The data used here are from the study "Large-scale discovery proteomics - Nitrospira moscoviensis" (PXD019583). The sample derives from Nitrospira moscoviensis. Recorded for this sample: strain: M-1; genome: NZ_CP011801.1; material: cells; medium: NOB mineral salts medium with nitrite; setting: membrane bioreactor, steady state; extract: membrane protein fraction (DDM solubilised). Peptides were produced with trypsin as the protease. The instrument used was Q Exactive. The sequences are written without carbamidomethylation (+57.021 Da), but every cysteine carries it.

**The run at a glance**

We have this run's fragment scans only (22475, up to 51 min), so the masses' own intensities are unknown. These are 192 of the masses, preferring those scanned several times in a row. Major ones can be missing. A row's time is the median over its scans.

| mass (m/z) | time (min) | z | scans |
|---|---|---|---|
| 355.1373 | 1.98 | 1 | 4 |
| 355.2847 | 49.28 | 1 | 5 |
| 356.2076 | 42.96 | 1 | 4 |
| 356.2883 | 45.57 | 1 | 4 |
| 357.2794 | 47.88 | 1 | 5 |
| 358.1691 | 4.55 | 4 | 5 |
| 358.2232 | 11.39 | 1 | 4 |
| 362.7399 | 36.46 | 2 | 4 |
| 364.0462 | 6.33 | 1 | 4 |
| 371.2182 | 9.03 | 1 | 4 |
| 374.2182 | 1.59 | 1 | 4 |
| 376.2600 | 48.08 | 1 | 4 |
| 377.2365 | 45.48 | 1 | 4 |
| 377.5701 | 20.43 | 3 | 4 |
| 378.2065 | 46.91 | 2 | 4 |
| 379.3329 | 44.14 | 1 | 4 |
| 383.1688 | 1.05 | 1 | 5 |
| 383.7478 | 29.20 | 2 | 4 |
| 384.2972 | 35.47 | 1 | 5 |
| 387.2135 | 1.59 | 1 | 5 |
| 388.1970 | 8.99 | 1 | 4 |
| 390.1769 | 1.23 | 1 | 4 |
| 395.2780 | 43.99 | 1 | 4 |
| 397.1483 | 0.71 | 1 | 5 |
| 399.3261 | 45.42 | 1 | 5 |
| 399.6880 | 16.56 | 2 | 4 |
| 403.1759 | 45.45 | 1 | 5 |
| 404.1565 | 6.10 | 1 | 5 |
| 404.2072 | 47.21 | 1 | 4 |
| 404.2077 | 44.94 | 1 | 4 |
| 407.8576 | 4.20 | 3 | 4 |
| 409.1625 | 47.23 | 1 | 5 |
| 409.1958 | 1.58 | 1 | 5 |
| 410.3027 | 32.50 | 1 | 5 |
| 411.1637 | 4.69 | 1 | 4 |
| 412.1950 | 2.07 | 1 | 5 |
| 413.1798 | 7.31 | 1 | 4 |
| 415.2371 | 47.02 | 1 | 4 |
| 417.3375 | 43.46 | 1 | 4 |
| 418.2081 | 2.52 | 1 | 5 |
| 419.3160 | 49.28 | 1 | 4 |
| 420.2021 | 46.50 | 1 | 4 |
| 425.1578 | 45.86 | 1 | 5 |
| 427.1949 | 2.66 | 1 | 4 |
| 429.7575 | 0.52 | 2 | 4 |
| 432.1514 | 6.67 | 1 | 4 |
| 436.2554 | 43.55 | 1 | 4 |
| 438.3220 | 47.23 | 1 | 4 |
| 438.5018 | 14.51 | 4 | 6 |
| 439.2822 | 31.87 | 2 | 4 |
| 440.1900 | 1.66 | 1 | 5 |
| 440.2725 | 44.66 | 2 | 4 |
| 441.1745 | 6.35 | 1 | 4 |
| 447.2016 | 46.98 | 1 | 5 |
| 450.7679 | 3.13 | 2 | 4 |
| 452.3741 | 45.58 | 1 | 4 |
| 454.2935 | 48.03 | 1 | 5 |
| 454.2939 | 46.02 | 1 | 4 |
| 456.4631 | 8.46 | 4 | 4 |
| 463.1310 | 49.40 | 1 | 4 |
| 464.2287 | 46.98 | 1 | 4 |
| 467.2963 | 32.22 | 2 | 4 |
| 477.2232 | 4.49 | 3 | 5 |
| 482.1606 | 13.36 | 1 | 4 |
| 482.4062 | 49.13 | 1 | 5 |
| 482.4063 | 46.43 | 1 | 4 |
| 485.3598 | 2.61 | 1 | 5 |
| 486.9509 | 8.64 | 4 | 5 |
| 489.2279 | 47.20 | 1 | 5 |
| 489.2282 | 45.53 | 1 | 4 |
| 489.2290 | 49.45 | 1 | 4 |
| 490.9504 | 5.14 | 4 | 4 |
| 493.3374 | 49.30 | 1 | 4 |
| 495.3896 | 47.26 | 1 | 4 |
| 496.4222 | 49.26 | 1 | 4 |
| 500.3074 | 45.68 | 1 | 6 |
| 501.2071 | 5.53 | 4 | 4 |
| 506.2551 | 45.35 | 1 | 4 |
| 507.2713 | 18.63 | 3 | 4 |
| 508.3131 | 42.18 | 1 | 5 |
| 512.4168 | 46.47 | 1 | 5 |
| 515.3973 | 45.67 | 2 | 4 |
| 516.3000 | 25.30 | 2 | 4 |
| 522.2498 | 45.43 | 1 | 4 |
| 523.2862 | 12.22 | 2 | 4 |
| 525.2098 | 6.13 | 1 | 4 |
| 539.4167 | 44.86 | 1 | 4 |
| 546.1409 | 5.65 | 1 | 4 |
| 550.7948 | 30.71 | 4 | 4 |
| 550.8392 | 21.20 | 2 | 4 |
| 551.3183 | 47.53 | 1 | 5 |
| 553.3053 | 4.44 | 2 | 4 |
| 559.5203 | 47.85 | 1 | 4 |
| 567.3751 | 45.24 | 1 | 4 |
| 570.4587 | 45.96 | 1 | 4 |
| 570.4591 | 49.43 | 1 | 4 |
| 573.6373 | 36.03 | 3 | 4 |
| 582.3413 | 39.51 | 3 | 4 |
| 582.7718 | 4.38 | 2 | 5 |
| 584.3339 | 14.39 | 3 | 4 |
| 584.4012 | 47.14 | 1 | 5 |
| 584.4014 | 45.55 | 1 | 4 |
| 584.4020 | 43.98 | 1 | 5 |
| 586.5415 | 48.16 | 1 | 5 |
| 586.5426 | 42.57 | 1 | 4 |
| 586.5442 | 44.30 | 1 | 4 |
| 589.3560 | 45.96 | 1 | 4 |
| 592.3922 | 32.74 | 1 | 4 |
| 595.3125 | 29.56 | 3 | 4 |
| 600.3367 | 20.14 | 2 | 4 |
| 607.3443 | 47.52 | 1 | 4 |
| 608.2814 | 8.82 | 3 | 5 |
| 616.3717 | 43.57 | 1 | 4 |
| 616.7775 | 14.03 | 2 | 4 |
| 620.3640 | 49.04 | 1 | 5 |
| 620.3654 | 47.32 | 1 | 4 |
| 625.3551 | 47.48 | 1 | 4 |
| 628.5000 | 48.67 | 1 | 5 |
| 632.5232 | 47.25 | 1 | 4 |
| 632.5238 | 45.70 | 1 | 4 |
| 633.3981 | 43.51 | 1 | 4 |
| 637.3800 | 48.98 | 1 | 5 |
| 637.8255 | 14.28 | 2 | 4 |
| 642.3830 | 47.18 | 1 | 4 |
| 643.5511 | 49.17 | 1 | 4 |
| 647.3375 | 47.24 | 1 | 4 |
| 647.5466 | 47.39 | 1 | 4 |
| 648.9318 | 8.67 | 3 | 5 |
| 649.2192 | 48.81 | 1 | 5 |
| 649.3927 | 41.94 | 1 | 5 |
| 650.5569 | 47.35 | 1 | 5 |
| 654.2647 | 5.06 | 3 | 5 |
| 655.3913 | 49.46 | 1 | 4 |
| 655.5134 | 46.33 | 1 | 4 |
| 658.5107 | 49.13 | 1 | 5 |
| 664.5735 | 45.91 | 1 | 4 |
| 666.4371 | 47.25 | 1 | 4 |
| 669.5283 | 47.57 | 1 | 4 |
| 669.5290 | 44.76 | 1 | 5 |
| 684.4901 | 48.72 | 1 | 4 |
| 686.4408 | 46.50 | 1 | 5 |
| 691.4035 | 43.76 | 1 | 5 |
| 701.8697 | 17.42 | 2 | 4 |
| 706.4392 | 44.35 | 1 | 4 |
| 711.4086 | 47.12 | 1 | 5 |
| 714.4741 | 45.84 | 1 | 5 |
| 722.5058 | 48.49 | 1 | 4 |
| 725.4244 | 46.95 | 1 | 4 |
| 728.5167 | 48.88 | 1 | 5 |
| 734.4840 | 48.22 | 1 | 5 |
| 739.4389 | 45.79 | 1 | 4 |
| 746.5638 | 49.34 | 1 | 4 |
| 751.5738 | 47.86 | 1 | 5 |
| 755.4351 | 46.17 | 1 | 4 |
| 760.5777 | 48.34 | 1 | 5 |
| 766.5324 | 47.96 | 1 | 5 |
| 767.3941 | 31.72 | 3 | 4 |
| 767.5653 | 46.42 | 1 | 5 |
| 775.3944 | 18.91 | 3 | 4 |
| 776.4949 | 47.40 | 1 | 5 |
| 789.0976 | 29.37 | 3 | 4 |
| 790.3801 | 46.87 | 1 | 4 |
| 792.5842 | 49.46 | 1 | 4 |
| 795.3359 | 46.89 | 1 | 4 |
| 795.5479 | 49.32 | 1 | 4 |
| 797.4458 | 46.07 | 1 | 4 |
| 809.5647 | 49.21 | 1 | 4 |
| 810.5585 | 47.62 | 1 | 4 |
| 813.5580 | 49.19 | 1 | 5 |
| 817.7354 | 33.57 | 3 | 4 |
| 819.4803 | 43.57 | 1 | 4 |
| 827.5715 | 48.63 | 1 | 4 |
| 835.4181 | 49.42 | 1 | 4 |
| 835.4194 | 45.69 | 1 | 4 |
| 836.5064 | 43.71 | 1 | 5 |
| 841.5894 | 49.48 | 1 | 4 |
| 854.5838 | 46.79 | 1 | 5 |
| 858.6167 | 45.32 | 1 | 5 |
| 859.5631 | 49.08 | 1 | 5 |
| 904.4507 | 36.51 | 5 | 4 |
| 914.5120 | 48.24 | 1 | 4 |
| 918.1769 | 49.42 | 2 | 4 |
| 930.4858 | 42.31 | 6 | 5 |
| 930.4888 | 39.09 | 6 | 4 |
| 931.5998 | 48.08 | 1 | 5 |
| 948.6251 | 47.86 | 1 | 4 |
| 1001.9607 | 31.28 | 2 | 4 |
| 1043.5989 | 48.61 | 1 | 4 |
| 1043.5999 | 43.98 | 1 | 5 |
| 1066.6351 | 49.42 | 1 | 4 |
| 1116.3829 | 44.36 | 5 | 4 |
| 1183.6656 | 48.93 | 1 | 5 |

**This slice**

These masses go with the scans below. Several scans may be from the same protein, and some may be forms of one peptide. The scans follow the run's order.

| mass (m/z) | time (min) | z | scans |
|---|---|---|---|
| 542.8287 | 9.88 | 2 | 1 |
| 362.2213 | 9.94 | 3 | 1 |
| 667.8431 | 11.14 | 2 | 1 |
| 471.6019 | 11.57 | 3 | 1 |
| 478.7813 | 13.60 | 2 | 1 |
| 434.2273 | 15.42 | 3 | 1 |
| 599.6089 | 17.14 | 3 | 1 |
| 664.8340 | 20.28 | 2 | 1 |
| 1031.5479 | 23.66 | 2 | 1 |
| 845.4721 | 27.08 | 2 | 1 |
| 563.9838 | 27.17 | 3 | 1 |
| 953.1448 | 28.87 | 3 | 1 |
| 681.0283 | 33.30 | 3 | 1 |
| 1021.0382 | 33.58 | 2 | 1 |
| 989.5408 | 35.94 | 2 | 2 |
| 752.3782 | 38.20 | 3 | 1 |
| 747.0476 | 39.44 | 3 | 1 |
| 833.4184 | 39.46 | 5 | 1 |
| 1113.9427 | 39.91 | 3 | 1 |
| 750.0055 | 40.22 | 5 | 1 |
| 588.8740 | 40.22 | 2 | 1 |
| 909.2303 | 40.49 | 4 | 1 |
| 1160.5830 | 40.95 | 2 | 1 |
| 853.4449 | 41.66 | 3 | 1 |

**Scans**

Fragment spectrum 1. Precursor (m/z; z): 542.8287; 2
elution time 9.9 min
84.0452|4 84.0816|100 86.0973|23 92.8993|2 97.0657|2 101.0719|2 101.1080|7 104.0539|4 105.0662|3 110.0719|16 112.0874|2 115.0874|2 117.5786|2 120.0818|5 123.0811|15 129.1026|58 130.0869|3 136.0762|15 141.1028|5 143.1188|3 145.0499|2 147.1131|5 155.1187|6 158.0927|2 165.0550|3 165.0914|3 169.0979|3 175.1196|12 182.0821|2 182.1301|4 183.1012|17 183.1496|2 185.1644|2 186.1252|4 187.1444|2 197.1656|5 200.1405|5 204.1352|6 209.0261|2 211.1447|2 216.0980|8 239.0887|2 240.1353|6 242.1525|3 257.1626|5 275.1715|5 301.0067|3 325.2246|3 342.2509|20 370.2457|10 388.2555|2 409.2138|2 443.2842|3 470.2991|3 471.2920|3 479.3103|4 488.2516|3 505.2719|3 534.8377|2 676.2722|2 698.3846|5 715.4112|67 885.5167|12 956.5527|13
Peptide matches:
1. KAGIPLTQTR (0.99)
Protein: Glutamate-1-semialdehyde 2,1-aminomutase (hemL, A0A0K2GJ57)
Peak identities:
84.0452 imm Q-NH3
84.0816 imm K-NH3
86.0973 imm L/I
101.0719 imm Q
101.1080 a1
112.0874 imm R-NH3
158.0927 y1-NH3
175.1196 y1
182.1301 b2-H2O
200.1405 b2
240.1353 b3-NH3
242.1525 int AGI
257.1626 b3
342.2509 a4
370.2457 b4
488.2516 y4-NH3
505.2719 y4
698.3846 y6-NH3
715.4112 y6
885.5167 y8
956.5527 y9

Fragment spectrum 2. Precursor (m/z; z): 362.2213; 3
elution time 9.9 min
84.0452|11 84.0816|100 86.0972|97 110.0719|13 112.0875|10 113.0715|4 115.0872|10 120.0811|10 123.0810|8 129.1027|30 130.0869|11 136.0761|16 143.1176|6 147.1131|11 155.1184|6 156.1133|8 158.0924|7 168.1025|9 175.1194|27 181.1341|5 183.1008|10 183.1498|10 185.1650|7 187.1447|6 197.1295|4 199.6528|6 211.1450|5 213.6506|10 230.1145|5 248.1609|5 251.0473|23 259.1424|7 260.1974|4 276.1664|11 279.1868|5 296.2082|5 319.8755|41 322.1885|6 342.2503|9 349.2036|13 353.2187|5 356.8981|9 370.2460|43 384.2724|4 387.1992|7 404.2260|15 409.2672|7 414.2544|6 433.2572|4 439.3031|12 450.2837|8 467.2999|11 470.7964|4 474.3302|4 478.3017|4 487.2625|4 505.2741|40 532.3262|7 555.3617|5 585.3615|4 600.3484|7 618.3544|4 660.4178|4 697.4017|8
Same neutral mass as scan 1, in a different charge state and at about the same time. Shared peaks include scan 1's b4, y1 and y4.
Peptide matches:
1. KAGIPLTQTR (0.99)
Protein: Glutamate-1-semialdehyde 2,1-aminomutase (hemL, A0A0K2GJ57)
Peak identities:
84.0452 imm Q-NH3
84.0816 imm K-NH3
86.0972 imm L/I
112.0875 imm R-NH3
120.0811 b3-H2O^2+
158.0924 y1-NH3
175.1194 y1
259.1424 y2-NH3
276.1664 y2
342.2503 a4
349.2036 y6-H2O^2+
353.2187 b4-NH3
370.2460 b4
387.1992 y3-NH3
404.2260 y3
439.3031 a5
467.2999 b5
487.2625 y4-H2O
505.2741 y4
600.3484 y5-H2O
618.3544 y5
697.4017 y6-H2O

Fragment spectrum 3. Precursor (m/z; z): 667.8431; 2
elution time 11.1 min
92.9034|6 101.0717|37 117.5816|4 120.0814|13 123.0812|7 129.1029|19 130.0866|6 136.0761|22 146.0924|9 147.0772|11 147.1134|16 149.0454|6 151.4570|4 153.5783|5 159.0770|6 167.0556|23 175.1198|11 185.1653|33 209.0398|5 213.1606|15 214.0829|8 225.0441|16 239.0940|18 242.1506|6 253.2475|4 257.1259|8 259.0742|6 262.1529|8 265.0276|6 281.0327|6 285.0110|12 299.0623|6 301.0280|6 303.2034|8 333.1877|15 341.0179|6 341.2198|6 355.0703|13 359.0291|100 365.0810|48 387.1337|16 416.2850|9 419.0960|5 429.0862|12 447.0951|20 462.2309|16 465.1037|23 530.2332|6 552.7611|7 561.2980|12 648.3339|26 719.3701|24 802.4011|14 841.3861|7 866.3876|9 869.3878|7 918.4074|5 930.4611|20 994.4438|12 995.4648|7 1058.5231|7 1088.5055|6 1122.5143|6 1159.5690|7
Peptide matches:
1. VLQQM[Oxidation]ASVEASR (0.99)
Protein: histidine kinase (NITMOv2_4036, A0A0K2GHJ7)
Peak identities:
101.0717 imm Q
175.1198 y1
185.1653 a2
213.1606 b2
262.1529 y2
333.1877 y3
341.2198 b3
462.2309 y4
552.7611 y10-H2O^2+
561.2980 y5
648.3339 y6
719.3701 y7
802.4011 y8-CH4SO
930.4611 y9-CH4SO
1058.5231 y10-CH4SO
1122.5143 y10

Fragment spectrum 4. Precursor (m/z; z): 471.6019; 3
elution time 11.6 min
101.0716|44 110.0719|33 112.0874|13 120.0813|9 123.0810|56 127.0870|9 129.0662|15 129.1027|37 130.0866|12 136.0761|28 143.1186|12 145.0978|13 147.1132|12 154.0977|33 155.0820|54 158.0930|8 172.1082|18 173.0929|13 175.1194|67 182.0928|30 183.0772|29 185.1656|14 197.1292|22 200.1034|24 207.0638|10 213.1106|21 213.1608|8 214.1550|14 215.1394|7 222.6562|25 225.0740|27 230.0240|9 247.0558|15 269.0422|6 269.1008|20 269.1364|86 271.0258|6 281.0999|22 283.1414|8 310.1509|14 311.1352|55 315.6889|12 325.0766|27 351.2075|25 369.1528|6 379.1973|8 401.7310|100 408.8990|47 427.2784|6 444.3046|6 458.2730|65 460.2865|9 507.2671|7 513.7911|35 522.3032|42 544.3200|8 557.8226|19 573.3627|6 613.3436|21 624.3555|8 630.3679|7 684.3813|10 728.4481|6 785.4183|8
Peptide matches: not identified

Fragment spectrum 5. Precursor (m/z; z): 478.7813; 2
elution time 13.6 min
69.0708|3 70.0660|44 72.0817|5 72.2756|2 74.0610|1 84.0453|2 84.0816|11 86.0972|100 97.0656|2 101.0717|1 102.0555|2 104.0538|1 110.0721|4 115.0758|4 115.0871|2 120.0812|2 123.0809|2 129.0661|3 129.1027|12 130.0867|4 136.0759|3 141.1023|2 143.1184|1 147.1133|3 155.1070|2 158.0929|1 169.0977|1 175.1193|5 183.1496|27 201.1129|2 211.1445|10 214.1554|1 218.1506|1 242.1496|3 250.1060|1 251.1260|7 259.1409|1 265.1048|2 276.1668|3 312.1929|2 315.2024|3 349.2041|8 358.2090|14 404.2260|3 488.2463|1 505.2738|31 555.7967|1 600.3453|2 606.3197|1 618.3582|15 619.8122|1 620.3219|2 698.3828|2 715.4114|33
Against scan 2, this peptide measures about 128.09 Da lighter. Recurring here: that scan's y1, y2, y3, y4 and y5. Moved by the same mass: that scan's b4 to 242.1496 (b3 here).
Peptide matches:
1. AGIPLTQTR (0.99)
Protein: Glutamate-1-semialdehyde 2,1-aminomutase (hemL, A0A0K2GJ57)
Peak identities:
70.0660 imm P
74.0610 imm T
84.0453 imm Q-NH3
86.0972 imm L/I
101.0717 a2
129.0661 b2
158.0929 y1-NH3
175.1193 y1
183.1496 int IP-CO
211.1445 int IP
214.1554 a3
242.1496 b3
259.1409 y2-NH3
276.1668 y2
312.1929 int PLT
349.2041 y6-H2O^2+
358.2090 y6^2+
404.2260 y3
488.2463 y4-NH3
505.2738 y4
600.3453 y5-H2O
618.3582 y5
698.3828 y6-NH3
715.4114 y6

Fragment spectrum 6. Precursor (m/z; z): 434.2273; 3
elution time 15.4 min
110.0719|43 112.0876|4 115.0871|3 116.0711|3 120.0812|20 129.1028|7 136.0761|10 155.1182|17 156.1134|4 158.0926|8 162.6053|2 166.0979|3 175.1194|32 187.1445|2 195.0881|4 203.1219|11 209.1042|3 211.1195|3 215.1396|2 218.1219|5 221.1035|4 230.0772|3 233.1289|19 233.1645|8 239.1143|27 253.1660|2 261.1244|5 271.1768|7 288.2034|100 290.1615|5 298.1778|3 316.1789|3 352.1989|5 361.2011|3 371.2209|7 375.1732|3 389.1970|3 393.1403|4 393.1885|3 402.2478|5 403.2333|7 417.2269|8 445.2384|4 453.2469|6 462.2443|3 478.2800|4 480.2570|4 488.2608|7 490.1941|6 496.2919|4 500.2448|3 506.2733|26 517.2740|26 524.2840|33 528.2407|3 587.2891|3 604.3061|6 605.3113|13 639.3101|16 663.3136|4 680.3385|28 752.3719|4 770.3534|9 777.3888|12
Peptide matches:
1. HTLTAPYNDIR (0.99)
Protein: Glutamate-1-semialdehyde 2,1-aminomutase (hemL, A0A0K2GJ57)
Peak identities:
110.0719 imm H
112.0876 imm R-NH3
136.0761 imm Y
158.0926 y1-NH3
175.1194 y1
187.1445 int TL-CO
211.1195 a2
215.1396 int TL
218.1219 b4-H2O^2+
221.1035 b2-H2O
230.0772 int ND
233.1289 int PY-CO
239.1143 b2
261.1244 int PY
271.1768 y2-NH3
288.2034 y2
352.1989 b3
389.1970 y6^2+
393.1403 int YND
403.2333 y3
453.2469 b4
490.1941 int PYND
496.2919 a5
500.2448 y4-NH3
506.2733 b5-H2O
517.2740 y4
524.2840 b5
663.3136 y5-NH3
680.3385 y5
777.3888 y6

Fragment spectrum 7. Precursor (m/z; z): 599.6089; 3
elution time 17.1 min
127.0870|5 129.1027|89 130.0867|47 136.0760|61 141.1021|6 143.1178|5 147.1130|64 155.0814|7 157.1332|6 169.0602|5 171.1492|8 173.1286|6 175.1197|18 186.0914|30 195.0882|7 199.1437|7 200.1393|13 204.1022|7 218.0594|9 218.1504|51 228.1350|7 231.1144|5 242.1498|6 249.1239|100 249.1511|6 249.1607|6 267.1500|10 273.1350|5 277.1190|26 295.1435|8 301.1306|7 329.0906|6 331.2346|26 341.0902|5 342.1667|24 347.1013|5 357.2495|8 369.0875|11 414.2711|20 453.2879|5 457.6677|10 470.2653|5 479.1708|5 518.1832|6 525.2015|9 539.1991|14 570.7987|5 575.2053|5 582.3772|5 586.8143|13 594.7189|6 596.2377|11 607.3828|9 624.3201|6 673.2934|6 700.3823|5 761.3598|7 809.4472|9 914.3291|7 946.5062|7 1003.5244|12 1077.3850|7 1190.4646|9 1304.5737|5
Peptide matches:
1. FEGCYHGHSDYLLAK (0.99)
Protein: Glutamate-1-semialdehyde 2,1-aminomutase (hemL, A0A0K2GJ57)
Peak identities:
129.1027 y1-H2O
130.0867 y1-NH3
136.0760 imm Y
147.1130 y1
195.0882 int HG
200.1393 y2-H2O
218.0594 int GC
218.1504 y2
249.1239 a2
273.1350 int YH-CO
277.1190 b2
301.1306 int YH
329.0906 int EGC-H2O
331.2346 y3
347.1013 int EGC
518.1832 int GCYH
570.7987 y10^2+
607.3828 y5
809.4472 y7
946.5062 y8
1003.5244 y9

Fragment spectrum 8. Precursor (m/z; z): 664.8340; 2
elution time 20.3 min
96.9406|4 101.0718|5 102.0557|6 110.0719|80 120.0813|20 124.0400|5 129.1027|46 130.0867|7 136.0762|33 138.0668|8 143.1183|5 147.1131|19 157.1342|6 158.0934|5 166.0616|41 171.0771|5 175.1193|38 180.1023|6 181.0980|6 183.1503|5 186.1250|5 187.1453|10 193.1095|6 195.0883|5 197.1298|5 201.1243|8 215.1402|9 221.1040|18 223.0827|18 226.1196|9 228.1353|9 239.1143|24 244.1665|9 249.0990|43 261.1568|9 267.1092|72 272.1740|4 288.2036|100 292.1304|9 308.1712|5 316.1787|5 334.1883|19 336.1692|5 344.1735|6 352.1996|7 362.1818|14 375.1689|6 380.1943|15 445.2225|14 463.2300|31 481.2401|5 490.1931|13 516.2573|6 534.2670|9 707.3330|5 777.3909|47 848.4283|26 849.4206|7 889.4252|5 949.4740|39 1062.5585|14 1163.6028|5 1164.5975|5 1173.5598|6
Against scan 6, this peptide measures about 27.99 Da heavier. Shared peaks include that scan's y1, y2 and y6. Shifted by that mass: that scan's b2 to 267.1092, b3 to 380.1943, b4 to 481.2401.
Peptide matches:
1. [Formyl]-HTLTAPYNDIR (0.90)
Protein: Glutamate-1-semialdehyde 2,1-aminomutase (hemL, A0A0K2GJ57)
Peak identities:
110.0719 imm H
136.0762 imm Y
138.0668 a1
158.0934 y1-NH3
166.0616 b1
175.1193 y1
187.1453 int TL-CO
197.1298 int TL-H2O
215.1402 int TL
239.1143 a2
249.0990 b2-H2O
267.1092 b2
288.2036 y2
352.1996 a3
362.1818 b3-H2O
375.1689 int PYN
380.1943 b3
463.2300 b4-H2O
481.2401 b4
490.1931 int PYND
534.2670 b5-H2O
777.3909 y6
848.4283 y7
949.4740 y8
1062.5585 y9
1163.6028 y10
1164.5975 y10 isotope

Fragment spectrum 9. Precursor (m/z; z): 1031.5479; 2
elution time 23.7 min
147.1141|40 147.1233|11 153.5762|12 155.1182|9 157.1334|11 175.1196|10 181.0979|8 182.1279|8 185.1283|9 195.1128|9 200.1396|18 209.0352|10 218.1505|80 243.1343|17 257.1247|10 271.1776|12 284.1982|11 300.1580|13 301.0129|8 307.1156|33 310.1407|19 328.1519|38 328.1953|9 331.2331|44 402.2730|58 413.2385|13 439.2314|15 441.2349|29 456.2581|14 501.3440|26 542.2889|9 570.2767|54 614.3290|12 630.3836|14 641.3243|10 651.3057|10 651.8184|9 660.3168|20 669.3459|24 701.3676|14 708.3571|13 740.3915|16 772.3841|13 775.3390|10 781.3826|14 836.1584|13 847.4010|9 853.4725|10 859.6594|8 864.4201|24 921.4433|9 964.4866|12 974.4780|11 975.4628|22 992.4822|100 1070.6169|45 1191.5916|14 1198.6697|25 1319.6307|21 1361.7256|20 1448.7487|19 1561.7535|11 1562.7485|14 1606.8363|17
Peptide matches:
1. KAAGQGTSYGAPTELEVALAK (0.99)
Protein: Glutamate-1-semialdehyde 2,1-aminomutase (hemL, A0A0K2GJ57)
Peak identities:
147.1141 y1
157.1334 int AL-CO
182.1279 b2-H2O
185.1283 int AL
200.1396 b2
218.1505 y2
243.1343 int EL
257.1247 int AGQ
271.1776 b3
284.1982 int VAL
300.1580 int EVA
310.1407 int PTE-H2O
328.1519 int PTE
328.1953 b4
331.2331 y3
402.2730 y4
413.2385 int LEVA
439.2314 b5-NH3
441.2349 int PTEL
456.2581 b5
501.3440 y5
570.2767 int PTELE
614.3290 b7
630.3836 y6
651.3057 b14-H2O^2+
660.3168 b14^2+
669.3459 int PTELEV
701.3676 b8
708.3571 b15-NH3^2+
772.3841 b16-H2O^2+
781.3826 b16^2+
847.4010 b9-NH3
864.4201 b9
921.4433 b10
964.4866 a11
974.4780 b11-H2O
975.4628 b11-NH3
992.4822 b11
1070.6169 y10
1198.6697 y12
1319.6307 b14
1361.7256 y13
1448.7487 y14
1561.7535 b16
1562.7485 b16 isotope
1606.8363 y16

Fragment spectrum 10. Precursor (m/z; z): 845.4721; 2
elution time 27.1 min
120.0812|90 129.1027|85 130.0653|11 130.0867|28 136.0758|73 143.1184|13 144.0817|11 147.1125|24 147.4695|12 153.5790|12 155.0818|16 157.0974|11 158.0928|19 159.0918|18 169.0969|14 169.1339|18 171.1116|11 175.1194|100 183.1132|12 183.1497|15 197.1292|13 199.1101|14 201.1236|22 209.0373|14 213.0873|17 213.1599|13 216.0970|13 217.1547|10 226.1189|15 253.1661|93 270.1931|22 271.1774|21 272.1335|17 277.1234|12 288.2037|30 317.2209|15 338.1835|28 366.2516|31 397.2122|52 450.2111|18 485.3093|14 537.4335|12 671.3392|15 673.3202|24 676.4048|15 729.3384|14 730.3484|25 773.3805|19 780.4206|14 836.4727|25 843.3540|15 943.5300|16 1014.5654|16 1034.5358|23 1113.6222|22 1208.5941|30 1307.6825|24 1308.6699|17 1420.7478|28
Peptide matches:
1. IRLVSSGTEAVMSAIR (0.99)
Protein: Glutamate-1-semialdehyde 2,1-aminomutase (hemL, A0A0K2GJ57)
Peak identities:
158.0928 y1-NH3
175.1194 y1
253.1661 b2-NH3
270.1931 b2
271.1774 y2-NH3
288.2037 y2
366.2516 b3-NH3
780.4206 y15-NH3^2+
836.4727 p-H2O^2+
943.5300 b9
1014.5654 b10
1034.5358 y10
1113.6222 b11
1208.5941 y12
1307.6825 y13
1420.7478 y14

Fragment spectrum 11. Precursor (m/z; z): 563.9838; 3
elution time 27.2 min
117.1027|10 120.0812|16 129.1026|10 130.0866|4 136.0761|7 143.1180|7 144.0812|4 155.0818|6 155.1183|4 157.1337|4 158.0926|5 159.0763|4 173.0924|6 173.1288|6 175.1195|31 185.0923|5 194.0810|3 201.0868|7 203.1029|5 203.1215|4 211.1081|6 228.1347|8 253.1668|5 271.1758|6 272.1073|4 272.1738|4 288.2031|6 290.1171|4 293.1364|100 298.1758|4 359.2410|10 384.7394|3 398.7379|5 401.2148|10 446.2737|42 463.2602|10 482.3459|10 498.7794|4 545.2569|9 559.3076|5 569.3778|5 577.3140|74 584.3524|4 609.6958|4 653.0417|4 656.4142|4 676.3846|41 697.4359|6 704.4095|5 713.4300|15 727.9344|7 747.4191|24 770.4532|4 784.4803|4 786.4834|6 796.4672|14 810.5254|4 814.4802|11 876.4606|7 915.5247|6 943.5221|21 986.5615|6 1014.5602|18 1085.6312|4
The same neutral mass as scan 10, at another charge and at about the same time. Recurring here: that scan's b9, b10, y1 and y2.
Peptide matches:
1. IRLVSSGTEAVMSAIR (0.99)
Protein: Glutamate-1-semialdehyde 2,1-aminomutase (hemL, A0A0K2GJ57)
Peak identities:
158.0926 y1-NH3
159.0763 int GT
173.0924 int EA-CO
175.1195 y1
201.0868 int EA
253.1668 b2-NH3
271.1758 y2-NH3
272.1073 int MSA-H2O
288.2031 y2
290.1171 int MSA
359.2410 y3
398.7379 b8-H2O^2+
446.2737 y4
463.2602 b9-H2O^2+
482.3459 b4
498.7794 b10-H2O^2+
559.3076 y5-H2O
569.3778 b5
577.3140 y5
656.4142 b6
676.3846 y6
713.4300 b7
747.4191 y7
786.4834 a8
796.4672 b8-H2O
814.4802 b8
876.4606 y8
915.5247 a9
943.5221 b9
986.5615 a10
1014.5602 b10

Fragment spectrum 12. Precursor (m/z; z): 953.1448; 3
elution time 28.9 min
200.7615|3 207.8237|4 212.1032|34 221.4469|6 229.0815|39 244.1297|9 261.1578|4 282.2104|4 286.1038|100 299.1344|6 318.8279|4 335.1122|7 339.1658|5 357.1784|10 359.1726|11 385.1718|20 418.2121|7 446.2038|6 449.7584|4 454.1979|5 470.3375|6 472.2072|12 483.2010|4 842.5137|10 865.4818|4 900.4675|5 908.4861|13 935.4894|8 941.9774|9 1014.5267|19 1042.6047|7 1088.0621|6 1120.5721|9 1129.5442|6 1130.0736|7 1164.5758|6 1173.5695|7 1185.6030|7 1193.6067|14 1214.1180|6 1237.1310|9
Peptide matches: unassigned

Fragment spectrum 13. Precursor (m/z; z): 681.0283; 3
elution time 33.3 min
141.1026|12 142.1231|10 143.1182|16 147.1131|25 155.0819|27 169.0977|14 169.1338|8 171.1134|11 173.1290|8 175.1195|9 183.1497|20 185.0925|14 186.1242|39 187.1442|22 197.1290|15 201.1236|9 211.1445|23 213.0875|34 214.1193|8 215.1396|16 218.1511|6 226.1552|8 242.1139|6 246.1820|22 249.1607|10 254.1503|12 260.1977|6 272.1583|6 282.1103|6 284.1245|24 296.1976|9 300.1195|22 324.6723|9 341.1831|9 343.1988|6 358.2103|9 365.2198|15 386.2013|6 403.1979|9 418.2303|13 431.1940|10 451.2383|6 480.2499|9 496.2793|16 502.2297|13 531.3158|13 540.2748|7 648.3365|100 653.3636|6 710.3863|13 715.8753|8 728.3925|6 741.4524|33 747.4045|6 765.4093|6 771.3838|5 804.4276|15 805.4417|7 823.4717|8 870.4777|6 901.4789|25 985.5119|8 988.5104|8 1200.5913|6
Peptide matches:
1. AGSGLATLGIPDSPGVPADFAK (0.99)
Protein: Glutamate-1-semialdehyde 2,1-aminomutase (hemL, A0A0K2GJ57)
Peak identities:
147.1131 y1
201.1236 y2-NH3
218.1511 y2
242.1139 int SPG
254.1503 int PGV
272.1583 int TLG
282.1103 int PDS-H2O
284.1245 int PAD
300.1195 int PDS
324.6723 y6^2+
341.1831 int SPGV
343.1988 int GLAT
358.2103 a5
365.2198 y3
386.2013 b5
431.1940 int PADF
451.2383 y9^2+
480.2499 y4
502.2297 int PADFA
540.2748 b7-H2O
648.3365 y6
653.3636 b8-H2O
710.3863 b9-H2O
728.3925 b9
747.4045 y7
804.4276 y8
823.4717 b10-H2O
901.4789 y9
985.5119 y21^2+
988.5104 y10
1200.5913 y12

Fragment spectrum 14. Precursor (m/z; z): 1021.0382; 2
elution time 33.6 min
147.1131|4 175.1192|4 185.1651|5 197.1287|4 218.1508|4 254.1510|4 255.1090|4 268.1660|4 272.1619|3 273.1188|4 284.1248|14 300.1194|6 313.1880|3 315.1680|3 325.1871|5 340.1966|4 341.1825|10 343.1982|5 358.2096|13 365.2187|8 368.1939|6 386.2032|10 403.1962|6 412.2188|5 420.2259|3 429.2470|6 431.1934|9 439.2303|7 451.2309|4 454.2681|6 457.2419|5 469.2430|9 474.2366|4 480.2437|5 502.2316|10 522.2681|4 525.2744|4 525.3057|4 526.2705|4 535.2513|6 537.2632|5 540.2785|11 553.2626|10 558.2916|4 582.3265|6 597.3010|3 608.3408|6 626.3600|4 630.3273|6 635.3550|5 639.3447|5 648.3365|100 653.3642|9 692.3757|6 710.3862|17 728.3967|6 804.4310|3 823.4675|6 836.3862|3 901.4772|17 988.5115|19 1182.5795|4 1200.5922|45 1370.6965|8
The same neutral mass as scan 13, in a different charge state and at about the same time. Recurring here: that scan's y2, y3, y4, y6, y8, y9, y10 and y12.
Peptide matches:
1. AGSGLATLGIPDSPGVPADFAK (0.99)
Protein: Glutamate-1-semialdehyde 2,1-aminomutase (hemL, A0A0K2GJ57)
Peak identities:
147.1131 y1
197.1287 int VP
218.1508 y2
254.1510 int PGV
255.1090 b4-H2O
268.1660 int GIP
272.1619 int TLG
273.1188 b4
284.1248 int PAD
300.1194 int PDS
315.1680 int GSGL
325.1871 int GVPA
341.1825 int SPGV
343.1982 int GLAT
358.2096 a5
365.2187 y3
368.1939 b5-H2O
386.2032 b5
429.2470 a6
431.1934 int PADF
439.2303 b6-H2O
457.2419 b6
480.2437 y4
502.2316 int PADFA
540.2785 b7-H2O
553.2626 int PDSPGV
558.2916 b7
630.3273 y6-H2O
648.3365 y6
653.3642 b8-H2O
710.3862 b9-H2O
728.3967 b9
804.4310 y8
823.4675 b10-H2O
901.4772 y9
988.5115 y10
1182.5795 y12-H2O
1200.5922 y12
1370.6965 y14

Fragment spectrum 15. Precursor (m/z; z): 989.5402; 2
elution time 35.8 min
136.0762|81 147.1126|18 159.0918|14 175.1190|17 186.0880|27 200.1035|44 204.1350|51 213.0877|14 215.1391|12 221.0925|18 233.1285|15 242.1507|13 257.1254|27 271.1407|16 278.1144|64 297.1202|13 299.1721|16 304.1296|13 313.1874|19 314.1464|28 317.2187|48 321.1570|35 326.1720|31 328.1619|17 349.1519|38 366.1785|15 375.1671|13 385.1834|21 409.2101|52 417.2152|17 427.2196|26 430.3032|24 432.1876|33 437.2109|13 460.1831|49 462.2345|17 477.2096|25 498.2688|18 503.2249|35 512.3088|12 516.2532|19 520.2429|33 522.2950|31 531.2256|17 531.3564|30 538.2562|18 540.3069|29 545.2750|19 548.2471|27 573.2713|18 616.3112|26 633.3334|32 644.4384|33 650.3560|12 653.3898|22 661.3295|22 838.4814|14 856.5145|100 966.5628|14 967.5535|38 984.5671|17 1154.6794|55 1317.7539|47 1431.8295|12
Peptide matches:
1. YGGAQALYGIQPDLTILGK (0.99)
Protein: Glutamate-1-semialdehyde 2,1-aminomutase (hemL, A0A0K2GJ57)
Peak identities:
136.0762 imm Y
147.1126 y1
186.0880 int GGA
200.1035 int AQ
204.1350 y2
213.0877 int PD
215.1391 int LT
221.0925 b2
242.1507 int IQ
257.1254 int GAQ
271.1407 int AQA
278.1144 b3
299.1721 int GIQ
313.1874 int QAL
314.1464 int GGAQ
317.2187 y3
321.1570 a4
326.1720 int PDL
328.1619 int GAQA
349.1519 b4
427.2196 int PDLT
430.3032 y4
460.1831 b5-NH3
462.2345 int YGIQ
477.2096 b5
531.2256 b6-NH3
531.3564 y5
540.3069 int PDLTI
548.2471 b6
633.3334 a7
644.4384 y6
653.3898 int PDLTIL
661.3295 b7
856.5145 y8
966.5628 y9-H2O
967.5535 y9-NH3
984.5671 y9
1154.6794 y11
1317.7539 y12

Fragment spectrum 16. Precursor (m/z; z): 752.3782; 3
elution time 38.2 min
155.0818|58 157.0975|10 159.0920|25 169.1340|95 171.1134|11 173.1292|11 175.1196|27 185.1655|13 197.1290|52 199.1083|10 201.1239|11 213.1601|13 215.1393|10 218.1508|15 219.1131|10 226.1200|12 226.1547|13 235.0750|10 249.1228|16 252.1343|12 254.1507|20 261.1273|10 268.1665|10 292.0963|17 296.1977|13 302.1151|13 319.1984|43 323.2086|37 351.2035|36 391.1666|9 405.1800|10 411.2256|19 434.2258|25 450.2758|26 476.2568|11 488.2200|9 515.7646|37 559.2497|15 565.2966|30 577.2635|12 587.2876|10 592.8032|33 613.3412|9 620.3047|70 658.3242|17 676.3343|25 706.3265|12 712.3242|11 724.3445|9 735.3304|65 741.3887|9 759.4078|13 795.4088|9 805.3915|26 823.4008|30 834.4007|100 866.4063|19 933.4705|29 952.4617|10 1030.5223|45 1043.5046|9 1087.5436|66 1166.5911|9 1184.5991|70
Peptide matches:
1. VGSM[Oxidation]LTAFFTPGPVVDWDTAK (0.99)
Protein: Glutamate-1-semialdehyde 2,1-aminomutase (hemL, A0A0K2GJ57)
Peak identities:
155.0818 int PG
157.0975 b2
159.0920 imm W
169.1340 int PV-CO
171.1134 int TP-CO
197.1290 int PV
199.1083 int TP
201.1239 y2-NH3
215.1393 int LT
218.1508 y2
219.1131 int AF
226.1200 b3-H2O
235.0750 int SM[Oxidation]
249.1228 int FT
252.1343 int PGP
254.1507 int GPV
261.1273 int M[Oxidation]L
292.0963 int GSM[Oxidation]
296.1977 int PVV
302.1151 int DW
319.1984 y3
351.2035 int PGPV
391.1666 b4
405.1800 int GSM[Oxidation]L
411.2256 int PVVD
434.2258 y4
515.7646 y9^2+
565.2966 int PGPVVD
587.2876 b6-H2O
592.8032 y11^2+
620.3047 y5
658.3242 b7-H2O
676.3343 b7
735.3304 y6
759.4078 b8-CH4SO
795.4088 a8
805.3915 b8-H2O
823.4008 b8
834.4007 y7
933.4705 y8
952.4617 b9-H2O
1030.5223 y9
1087.5436 y10
1166.5911 y11-H2O
1184.5991 y11

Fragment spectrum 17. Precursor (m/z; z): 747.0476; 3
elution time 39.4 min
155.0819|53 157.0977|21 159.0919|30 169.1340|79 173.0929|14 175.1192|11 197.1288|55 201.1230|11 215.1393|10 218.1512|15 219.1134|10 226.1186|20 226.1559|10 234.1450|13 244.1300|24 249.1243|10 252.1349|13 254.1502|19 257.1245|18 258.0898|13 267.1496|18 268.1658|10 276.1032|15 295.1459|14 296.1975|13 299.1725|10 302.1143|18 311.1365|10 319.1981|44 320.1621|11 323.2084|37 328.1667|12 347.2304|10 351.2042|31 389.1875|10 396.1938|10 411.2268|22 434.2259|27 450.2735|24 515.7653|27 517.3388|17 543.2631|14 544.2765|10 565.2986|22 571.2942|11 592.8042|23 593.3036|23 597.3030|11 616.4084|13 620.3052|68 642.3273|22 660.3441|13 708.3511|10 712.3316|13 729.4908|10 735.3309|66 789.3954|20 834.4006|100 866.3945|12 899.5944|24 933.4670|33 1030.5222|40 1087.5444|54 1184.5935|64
Against scan 16, this peptide measures about 15.99 Da lighter. Shared peaks include that scan's y6, y7, y8, y9, y9^2+, y10, y11 and y11^2+. Moved by the same mass: that scan's b7 to 660.3441.
Peptide matches:
1. VGSMLTAFFTPGPVVDWDTAK (0.99)
Protein: Glutamate-1-semialdehyde 2,1-aminomutase (hemL, A0A0K2GJ57)
Peak identities:
155.0819 int PG
157.0977 b2
159.0919 imm W
169.1340 int PV-CO
173.0929 int TA
197.1288 int PV
201.1230 y2-NH3
215.1393 int LT
218.1512 y2
219.1134 int AF
226.1186 b3-H2O
244.1300 b3
249.1243 int FT
252.1349 int PGP
254.1502 int GPV
258.0898 int GSM-H2O
267.1496 int FF-CO
276.1032 int GSM
295.1459 int FF
296.1975 int PVV
302.1143 int DW
319.1981 y3
320.1621 int TAF
351.2042 int PGPV
389.1875 int GSML
396.1938 int FFT
411.2268 int PVVD
434.2259 y4
450.2735 int PGPVV
515.7653 y9^2+
544.2765 y10^2+
565.2986 int PGPVVD
571.2942 b6-H2O
592.8042 y11^2+
593.3036 y11^2+ isotope
597.3030 int PVVDW
620.3052 y5
642.3273 b7-H2O
660.3441 b7
708.3511 y13-NH3^2+
712.3316 int PVVDWD
735.3309 y6
789.3954 b8-H2O
834.4006 y7
933.4670 y8
1030.5222 y9
1087.5444 y10
1184.5935 y11

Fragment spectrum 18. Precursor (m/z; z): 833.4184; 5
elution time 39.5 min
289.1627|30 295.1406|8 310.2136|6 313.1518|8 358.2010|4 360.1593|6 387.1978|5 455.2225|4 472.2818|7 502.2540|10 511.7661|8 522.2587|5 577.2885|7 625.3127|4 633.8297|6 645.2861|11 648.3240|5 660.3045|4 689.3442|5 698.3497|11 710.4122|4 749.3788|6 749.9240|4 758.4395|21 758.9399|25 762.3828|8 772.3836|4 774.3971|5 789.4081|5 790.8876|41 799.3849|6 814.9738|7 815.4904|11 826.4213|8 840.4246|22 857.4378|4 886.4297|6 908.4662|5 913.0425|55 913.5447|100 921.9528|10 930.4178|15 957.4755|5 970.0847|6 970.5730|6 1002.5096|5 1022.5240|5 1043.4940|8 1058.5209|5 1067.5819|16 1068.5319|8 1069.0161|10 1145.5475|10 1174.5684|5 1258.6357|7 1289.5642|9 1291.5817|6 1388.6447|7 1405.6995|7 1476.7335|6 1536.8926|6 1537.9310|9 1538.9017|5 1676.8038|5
Peptide matches:
1. RYGTFFHLMLEQGVYLAPSQFEAAFLSTAHTSADIDK at M+1 (0.95)
Protein: Glutamate-1-semialdehyde 2,1-aminomutase (hemL, A0A0K2GJ57)
Peak identities:
295.1406 int PSQ-H2O
313.1518 int PSQ
358.2010 y3-NH3
455.2225 b7^2+
511.7661 b8^2+
577.2885 b9^2+
625.3127 b5
633.8297 b10^2+
648.3240 y6
660.3045 int PSQFEA
689.3442 b11-H2O^2+
698.3497 b11^2+
749.3788 y7
762.3828 b12^2+
772.3836 b6
774.3971 y15^2+
790.8876 b13^2+
840.4246 b14^2+
886.4297 y8
921.9528 b15^2+
957.4755 y9
1022.5240 b8
1058.5209 y10
1068.5319 y20^2+
1145.5475 y11
1258.6357 y12
1405.6995 y13
1476.7335 y14
1676.8038 y16

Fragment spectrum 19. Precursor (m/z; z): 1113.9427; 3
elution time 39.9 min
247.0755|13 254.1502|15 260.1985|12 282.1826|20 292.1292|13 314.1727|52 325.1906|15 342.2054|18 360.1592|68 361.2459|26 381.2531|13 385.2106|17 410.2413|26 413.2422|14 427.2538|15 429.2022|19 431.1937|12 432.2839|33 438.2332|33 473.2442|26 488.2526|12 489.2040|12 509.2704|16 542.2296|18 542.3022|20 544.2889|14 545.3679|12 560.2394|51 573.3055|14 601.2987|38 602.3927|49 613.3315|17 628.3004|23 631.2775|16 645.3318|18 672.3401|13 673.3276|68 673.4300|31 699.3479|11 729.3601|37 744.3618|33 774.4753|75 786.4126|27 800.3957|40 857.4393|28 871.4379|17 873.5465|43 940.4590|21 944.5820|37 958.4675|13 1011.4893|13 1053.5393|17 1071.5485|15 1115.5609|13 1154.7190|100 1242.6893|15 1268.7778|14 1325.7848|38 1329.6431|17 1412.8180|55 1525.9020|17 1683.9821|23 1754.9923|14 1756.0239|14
Peptide matches:
1. AEIMDLIAPSGPVYQAGTLSGNPLAVTAGLATLK (0.99)
Protein: Glutamate-1-semialdehyde 2,1-aminomutase (hemL, A0A0K2GJ57)
Peak identities:
247.0755 int MD
254.1502 int GPV
260.1985 y2
282.1826 int IAP
292.1292 int YQ
314.1727 b3
325.1906 int NPL
342.2054 int DLI
360.1592 int IMD
361.2459 y3
381.2531 int PLAV
413.2422 int DLIA
432.2839 y4
473.2442 int IMDL
488.2526 int PVYQ
489.2040 int EIMD
542.2296 b5-H2O
545.3679 y5
560.2394 b5
601.2987 int PSGPVY
602.3927 y6
645.3318 a6
673.3276 b6
673.4300 y7
774.4753 y8
786.4126 b7
873.5465 y9
944.5820 y10
1154.7190 y12
1325.7848 y14
1412.8180 y15
1525.9020 y16
1683.9821 y18

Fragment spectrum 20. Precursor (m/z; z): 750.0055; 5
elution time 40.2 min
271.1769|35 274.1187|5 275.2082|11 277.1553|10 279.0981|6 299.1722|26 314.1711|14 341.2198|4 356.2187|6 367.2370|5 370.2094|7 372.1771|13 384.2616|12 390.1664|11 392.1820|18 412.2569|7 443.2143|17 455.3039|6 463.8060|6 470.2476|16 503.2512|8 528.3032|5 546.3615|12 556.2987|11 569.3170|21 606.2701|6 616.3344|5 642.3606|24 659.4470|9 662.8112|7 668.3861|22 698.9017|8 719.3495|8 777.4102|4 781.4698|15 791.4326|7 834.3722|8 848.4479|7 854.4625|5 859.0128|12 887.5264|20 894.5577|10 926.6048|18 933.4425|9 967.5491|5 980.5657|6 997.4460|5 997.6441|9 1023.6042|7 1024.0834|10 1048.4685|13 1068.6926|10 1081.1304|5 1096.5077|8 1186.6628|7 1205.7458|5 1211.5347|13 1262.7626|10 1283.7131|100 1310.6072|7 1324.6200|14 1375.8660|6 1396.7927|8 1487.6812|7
Peptide matches:
1. LYDVDGNRYLDYVLSWGPMILGHAAPAVISAIKK (0.99)
Protein: Glutamate-1-semialdehyde 2,1-aminomutase (hemL, A0A0K2GJ57)
Peak identities:
275.2082 y2
277.1553 b2
392.1820 b3
463.8060 y9^2+
546.3615 y5
659.4470 y6
662.8112 b11^2+
859.0128 y17^2+
887.5264 y18^2+
926.6048 y9
933.4425 b8
980.5657 y19^2+
997.6441 y10
1024.0834 y20^2+
1096.5077 b9
1205.7458 y12
1262.7626 y13
1324.6200 b11
1487.6812 b12

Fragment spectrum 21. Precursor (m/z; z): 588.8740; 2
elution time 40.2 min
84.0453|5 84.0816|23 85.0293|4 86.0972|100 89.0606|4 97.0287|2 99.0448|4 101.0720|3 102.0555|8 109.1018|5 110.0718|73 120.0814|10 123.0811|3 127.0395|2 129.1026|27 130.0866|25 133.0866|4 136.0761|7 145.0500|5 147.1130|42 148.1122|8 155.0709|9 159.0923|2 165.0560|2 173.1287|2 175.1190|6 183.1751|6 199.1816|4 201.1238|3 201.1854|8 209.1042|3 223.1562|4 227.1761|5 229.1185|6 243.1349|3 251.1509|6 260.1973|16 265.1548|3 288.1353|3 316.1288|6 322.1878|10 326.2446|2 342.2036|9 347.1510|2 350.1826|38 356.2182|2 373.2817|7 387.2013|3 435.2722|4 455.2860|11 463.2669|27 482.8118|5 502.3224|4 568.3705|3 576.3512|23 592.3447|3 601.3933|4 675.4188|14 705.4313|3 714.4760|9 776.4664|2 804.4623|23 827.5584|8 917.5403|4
Peptide matches:
1. [Formyl]-LAHLLVELIK (0.85)
Protein: Transcriptional regulator (NITMOv2_4136, A0A0K2GHS5)
Peak identities:
84.0453 imm E-H2O
84.0816 imm K-NH3
86.0972 imm L/I
102.0555 imm E
110.0718 imm H
129.1026 y1-H2O
130.0866 y1-NH3
147.1130 y1
199.1816 int LL-CO
201.1238 int VE-CO
209.1042 int AH
223.1562 int HL-CO
227.1761 int LL
229.1185 int VE
243.1349 int EL
251.1509 int HL
260.1973 y2
322.1878 a3
326.2446 int LLV
342.2036 int LVE
350.1826 b3
356.2182 int ELI
373.2817 y3
435.2722 a4
455.2860 int LLVE
463.2669 b4
482.8118 y8^2+
502.3224 y4
576.3512 b5
601.3933 y5
675.4188 b6
714.4760 y6
776.4664 a7
804.4623 b7
827.5584 y7
917.5403 b8

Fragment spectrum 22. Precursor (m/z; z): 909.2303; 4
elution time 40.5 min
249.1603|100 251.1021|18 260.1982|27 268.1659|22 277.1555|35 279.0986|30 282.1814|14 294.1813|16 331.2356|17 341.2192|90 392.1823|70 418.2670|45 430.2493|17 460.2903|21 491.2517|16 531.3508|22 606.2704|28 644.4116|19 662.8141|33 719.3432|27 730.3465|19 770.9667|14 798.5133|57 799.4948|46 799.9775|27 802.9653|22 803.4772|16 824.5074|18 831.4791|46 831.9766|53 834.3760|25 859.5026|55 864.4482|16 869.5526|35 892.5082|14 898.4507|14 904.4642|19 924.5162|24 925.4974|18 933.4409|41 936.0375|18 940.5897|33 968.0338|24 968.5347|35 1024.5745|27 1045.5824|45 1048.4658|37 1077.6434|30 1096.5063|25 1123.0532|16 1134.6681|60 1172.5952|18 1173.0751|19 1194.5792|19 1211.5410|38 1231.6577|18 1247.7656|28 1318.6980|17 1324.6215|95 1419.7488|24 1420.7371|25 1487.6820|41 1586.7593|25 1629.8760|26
Relative to scan 20, the neutral mass is about 112.10 Da lighter. Recurring here: scan 20's b2, b3, b8, b9, b11, b11^2+ and b12. Moved by the same mass, divided by the ion's charge: scan 20's y17^2+ to 802.9653 (y16^2+ here), y18^2+ to 831.4791 (y17^2+ here), y19^2+ to 924.5162 (y18^2+ here), y20^2+ to 968.0338 (y19^2+ here).
Peptide matches:
1. LYDVDGNRYLDYVLSWGPM[Oxidation]ILGHAAPAVISAIK (0.99)
Protein: Glutamate-1-semialdehyde 2,1-aminomutase (hemL, A0A0K2GJ57)
Peak identities:
249.1603 a2
251.1021 int YD-CO
260.1982 y2
268.1659 int PAV
277.1555 b2
279.0986 int YD
331.2356 y3
392.1823 b3
418.2670 y4
491.2517 b4
531.3508 y5
662.8141 b11^2+
770.9667 y16-CH4SO^2+
798.5133 y8
802.9653 y16^2+
831.4791 y17^2+
831.9766 y17^2+ isotope
869.5526 y9
924.5162 y18^2+
933.4409 b8
936.0375 y19-CH4SO^2+
940.5897 y10
968.0338 y19^2+
968.5347 y19^2+ isotope
1024.5745 y20^2+
1077.6434 y11
1096.5063 b9
1134.6681 y12
1247.7656 y13
1324.6215 b11
1487.6820 b12
1586.7593 b13

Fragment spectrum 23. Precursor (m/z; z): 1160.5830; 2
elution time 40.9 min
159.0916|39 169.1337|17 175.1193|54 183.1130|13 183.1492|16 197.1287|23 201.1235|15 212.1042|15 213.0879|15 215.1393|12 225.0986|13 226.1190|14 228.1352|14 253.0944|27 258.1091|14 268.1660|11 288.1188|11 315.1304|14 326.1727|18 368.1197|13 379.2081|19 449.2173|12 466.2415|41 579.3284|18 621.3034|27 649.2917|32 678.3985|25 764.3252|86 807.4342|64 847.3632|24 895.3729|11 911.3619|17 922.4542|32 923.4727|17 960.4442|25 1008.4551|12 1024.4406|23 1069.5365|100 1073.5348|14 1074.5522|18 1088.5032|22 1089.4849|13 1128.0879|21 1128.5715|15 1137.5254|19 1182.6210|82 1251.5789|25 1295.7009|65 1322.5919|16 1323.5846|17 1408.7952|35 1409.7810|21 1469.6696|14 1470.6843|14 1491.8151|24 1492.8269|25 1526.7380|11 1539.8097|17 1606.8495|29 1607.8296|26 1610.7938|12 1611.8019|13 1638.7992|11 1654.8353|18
Peptide matches:
1. QLTADHDMLLIFDEVISGFR (0.90)
Protein: Glutamate-1-semialdehyde 2,1-aminomutase (hemL, A0A0K2GJ57)
Peak identities:
175.1193 y1
183.1130 int IS-H2O
197.1287 int LT-H2O
201.1235 int IS
215.1393 int LT
225.0986 int DH-CO
253.0944 int DH
288.1188 int TAD
326.1727 b3-NH3
368.1197 int DHD
379.2081 y3
449.2173 y4-NH3
466.2415 y4
579.3284 y5
649.2917 b6-NH3
678.3985 y6
764.3252 b7-NH3
807.4342 y7
895.3729 b8-NH3
922.4542 y8
1008.4551 b9-NH3
1069.5365 y9
1073.5348 b19^2+
1182.6210 y10
1295.7009 y11
1408.7952 y12
1539.8097 y13
1654.8353 y14

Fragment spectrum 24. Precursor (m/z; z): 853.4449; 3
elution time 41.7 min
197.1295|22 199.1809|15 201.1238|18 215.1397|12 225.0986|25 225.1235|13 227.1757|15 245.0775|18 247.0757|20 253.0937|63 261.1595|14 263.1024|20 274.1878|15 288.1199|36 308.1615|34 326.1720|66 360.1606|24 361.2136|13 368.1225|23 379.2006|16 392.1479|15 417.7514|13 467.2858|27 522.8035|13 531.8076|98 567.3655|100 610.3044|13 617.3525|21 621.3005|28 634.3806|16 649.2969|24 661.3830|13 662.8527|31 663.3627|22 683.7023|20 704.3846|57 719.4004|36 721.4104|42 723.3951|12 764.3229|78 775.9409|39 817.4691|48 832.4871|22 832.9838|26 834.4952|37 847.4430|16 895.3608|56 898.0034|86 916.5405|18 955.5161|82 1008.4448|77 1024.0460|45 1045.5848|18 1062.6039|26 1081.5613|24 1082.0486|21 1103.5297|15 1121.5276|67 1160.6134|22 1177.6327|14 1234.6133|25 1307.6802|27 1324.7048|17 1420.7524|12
Peptide matches:
1. [Gln->pyro-Glu]-QLTADHDMLLIFDEVISGFRVR (0.99)
Protein: Glutamate-1-semialdehyde 2,1-aminomutase (hemL, A0A0K2GJ57)
Peak identities:
197.1295 a2
199.1809 int LL-CO
201.1238 int IS
215.1397 int LT
225.0986 int DH-CO
225.1235 b2
227.1757 int LL
245.0775 int DE
247.0757 int DM
253.0937 int DH
261.1595 int IF
263.1024 int FD
274.1878 y2
288.1199 int TAD
308.1615 b3-H2O
326.1720 b3
360.1606 int DML
361.2136 y6^2+
368.1225 int DHD
379.2006 b4-H2O
392.1479 int FDE
417.7514 y7^2+
467.2858 y8^2+
522.8035 y9-H2O^2+
531.8076 y9^2+
617.3525 y5-NH3
621.3005 a6
634.3806 y5
649.2969 b6
662.8527 y11^2+
704.3846 y6-NH3
719.4004 y12^2+
721.4104 y6
764.3229 b7
775.9409 y13^2+
817.4691 y7-NH3
832.4871 y14^2+
832.9838 y14^2+ isotope
834.4952 y7
847.4430 p-H2O^3+
895.3608 b8
898.0034 y15^2+
916.5405 y8-NH3
955.5161 y16^2+
1008.4448 b9
1024.0460 y17^2+
1045.5848 y9-NH3
1062.6039 y9
1081.5613 y18^2+
1103.5297 b10-H2O
1121.5276 b10
1160.6134 y10-NH3
1177.6327 y10
1234.6133 b11
1307.6802 y11-NH3
1324.7048 y11
1420.7524 y12-NH3

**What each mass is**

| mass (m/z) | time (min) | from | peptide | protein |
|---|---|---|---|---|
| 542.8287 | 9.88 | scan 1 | KAGIPLTQTR | hemL |
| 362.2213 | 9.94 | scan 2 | KAGIPLTQTR | hemL |
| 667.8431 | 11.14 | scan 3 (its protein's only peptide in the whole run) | VLQQM[Oxidation]ASVEASR | histidine kinase (A0A0K2GHJ7) (rests on one peptide) |
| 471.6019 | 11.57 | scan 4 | not assigned | - |
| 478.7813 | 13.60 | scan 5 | AGIPLTQTR | hemL |
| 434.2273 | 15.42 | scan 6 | HTLTAPYNDIR | hemL |
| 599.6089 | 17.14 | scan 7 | FEGCYHGHSDYLLAK | hemL |
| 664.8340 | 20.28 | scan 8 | [Formyl]-HTLTAPYNDIR | hemL |
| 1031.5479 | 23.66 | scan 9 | KAAGQGTSYGAPTELEVALAK | hemL |
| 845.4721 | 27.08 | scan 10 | IRLVSSGTEAVMSAIR | hemL |
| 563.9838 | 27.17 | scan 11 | IRLVSSGTEAVMSAIR | hemL |
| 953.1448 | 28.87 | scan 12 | not assigned | - |
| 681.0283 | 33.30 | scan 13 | AGSGLATLGIPDSPGVPADFAK | hemL |
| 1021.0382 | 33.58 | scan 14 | AGSGLATLGIPDSPGVPADFAK | hemL |
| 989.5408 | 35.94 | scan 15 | YGGAQALYGIQPDLTILGK | hemL |
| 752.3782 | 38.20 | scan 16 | VGSM[Oxidation]LTAFFTPGPVVDWDTAK | hemL |
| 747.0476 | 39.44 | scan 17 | VGSMLTAFFTPGPVVDWDTAK | hemL |
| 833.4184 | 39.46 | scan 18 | RYGTFFHLMLEQGVYLAPSQFEAAFLSTAHTSADIDK at M+1 | hemL |
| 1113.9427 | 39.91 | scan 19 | AEIMDLIAPSGPVYQAGTLSGNPLAVTAGLATLK | hemL |
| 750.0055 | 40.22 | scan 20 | LYDVDGNRYLDYVLSWGPMILGHAAPAVISAIKK | hemL |
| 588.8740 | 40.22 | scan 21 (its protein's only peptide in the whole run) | [Formyl]-LAHLLVELIK | Transcriptional regulator (A0A0K2GHS5) (rests on one peptide) |
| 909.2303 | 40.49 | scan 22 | LYDVDGNRYLDYVLSWGPM[Oxidation]ILGHAAPAVISAIK | hemL |
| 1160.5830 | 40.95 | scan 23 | QLTADHDMLLIFDEVISGFR | hemL |
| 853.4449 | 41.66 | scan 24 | [Gln->pyro-Glu]-QLTADHDMLLIFDEVISGFRVR | hemL |

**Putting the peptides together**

- Scans 1, 2, 5, 6, 7, 8, 9, 10, 11, 13, 14, 15, 16, 17, 18, 19, 20, 22, 23 and 24: 15 peptides of Glutamate-1-semialdehyde 2,1-aminomutase (hemL, A0A0K2GJ57). These scans cover residues 46-99, 111-126, 140-187, 227-267, 282-315, 343-373 and 379-415 of its 427 residues.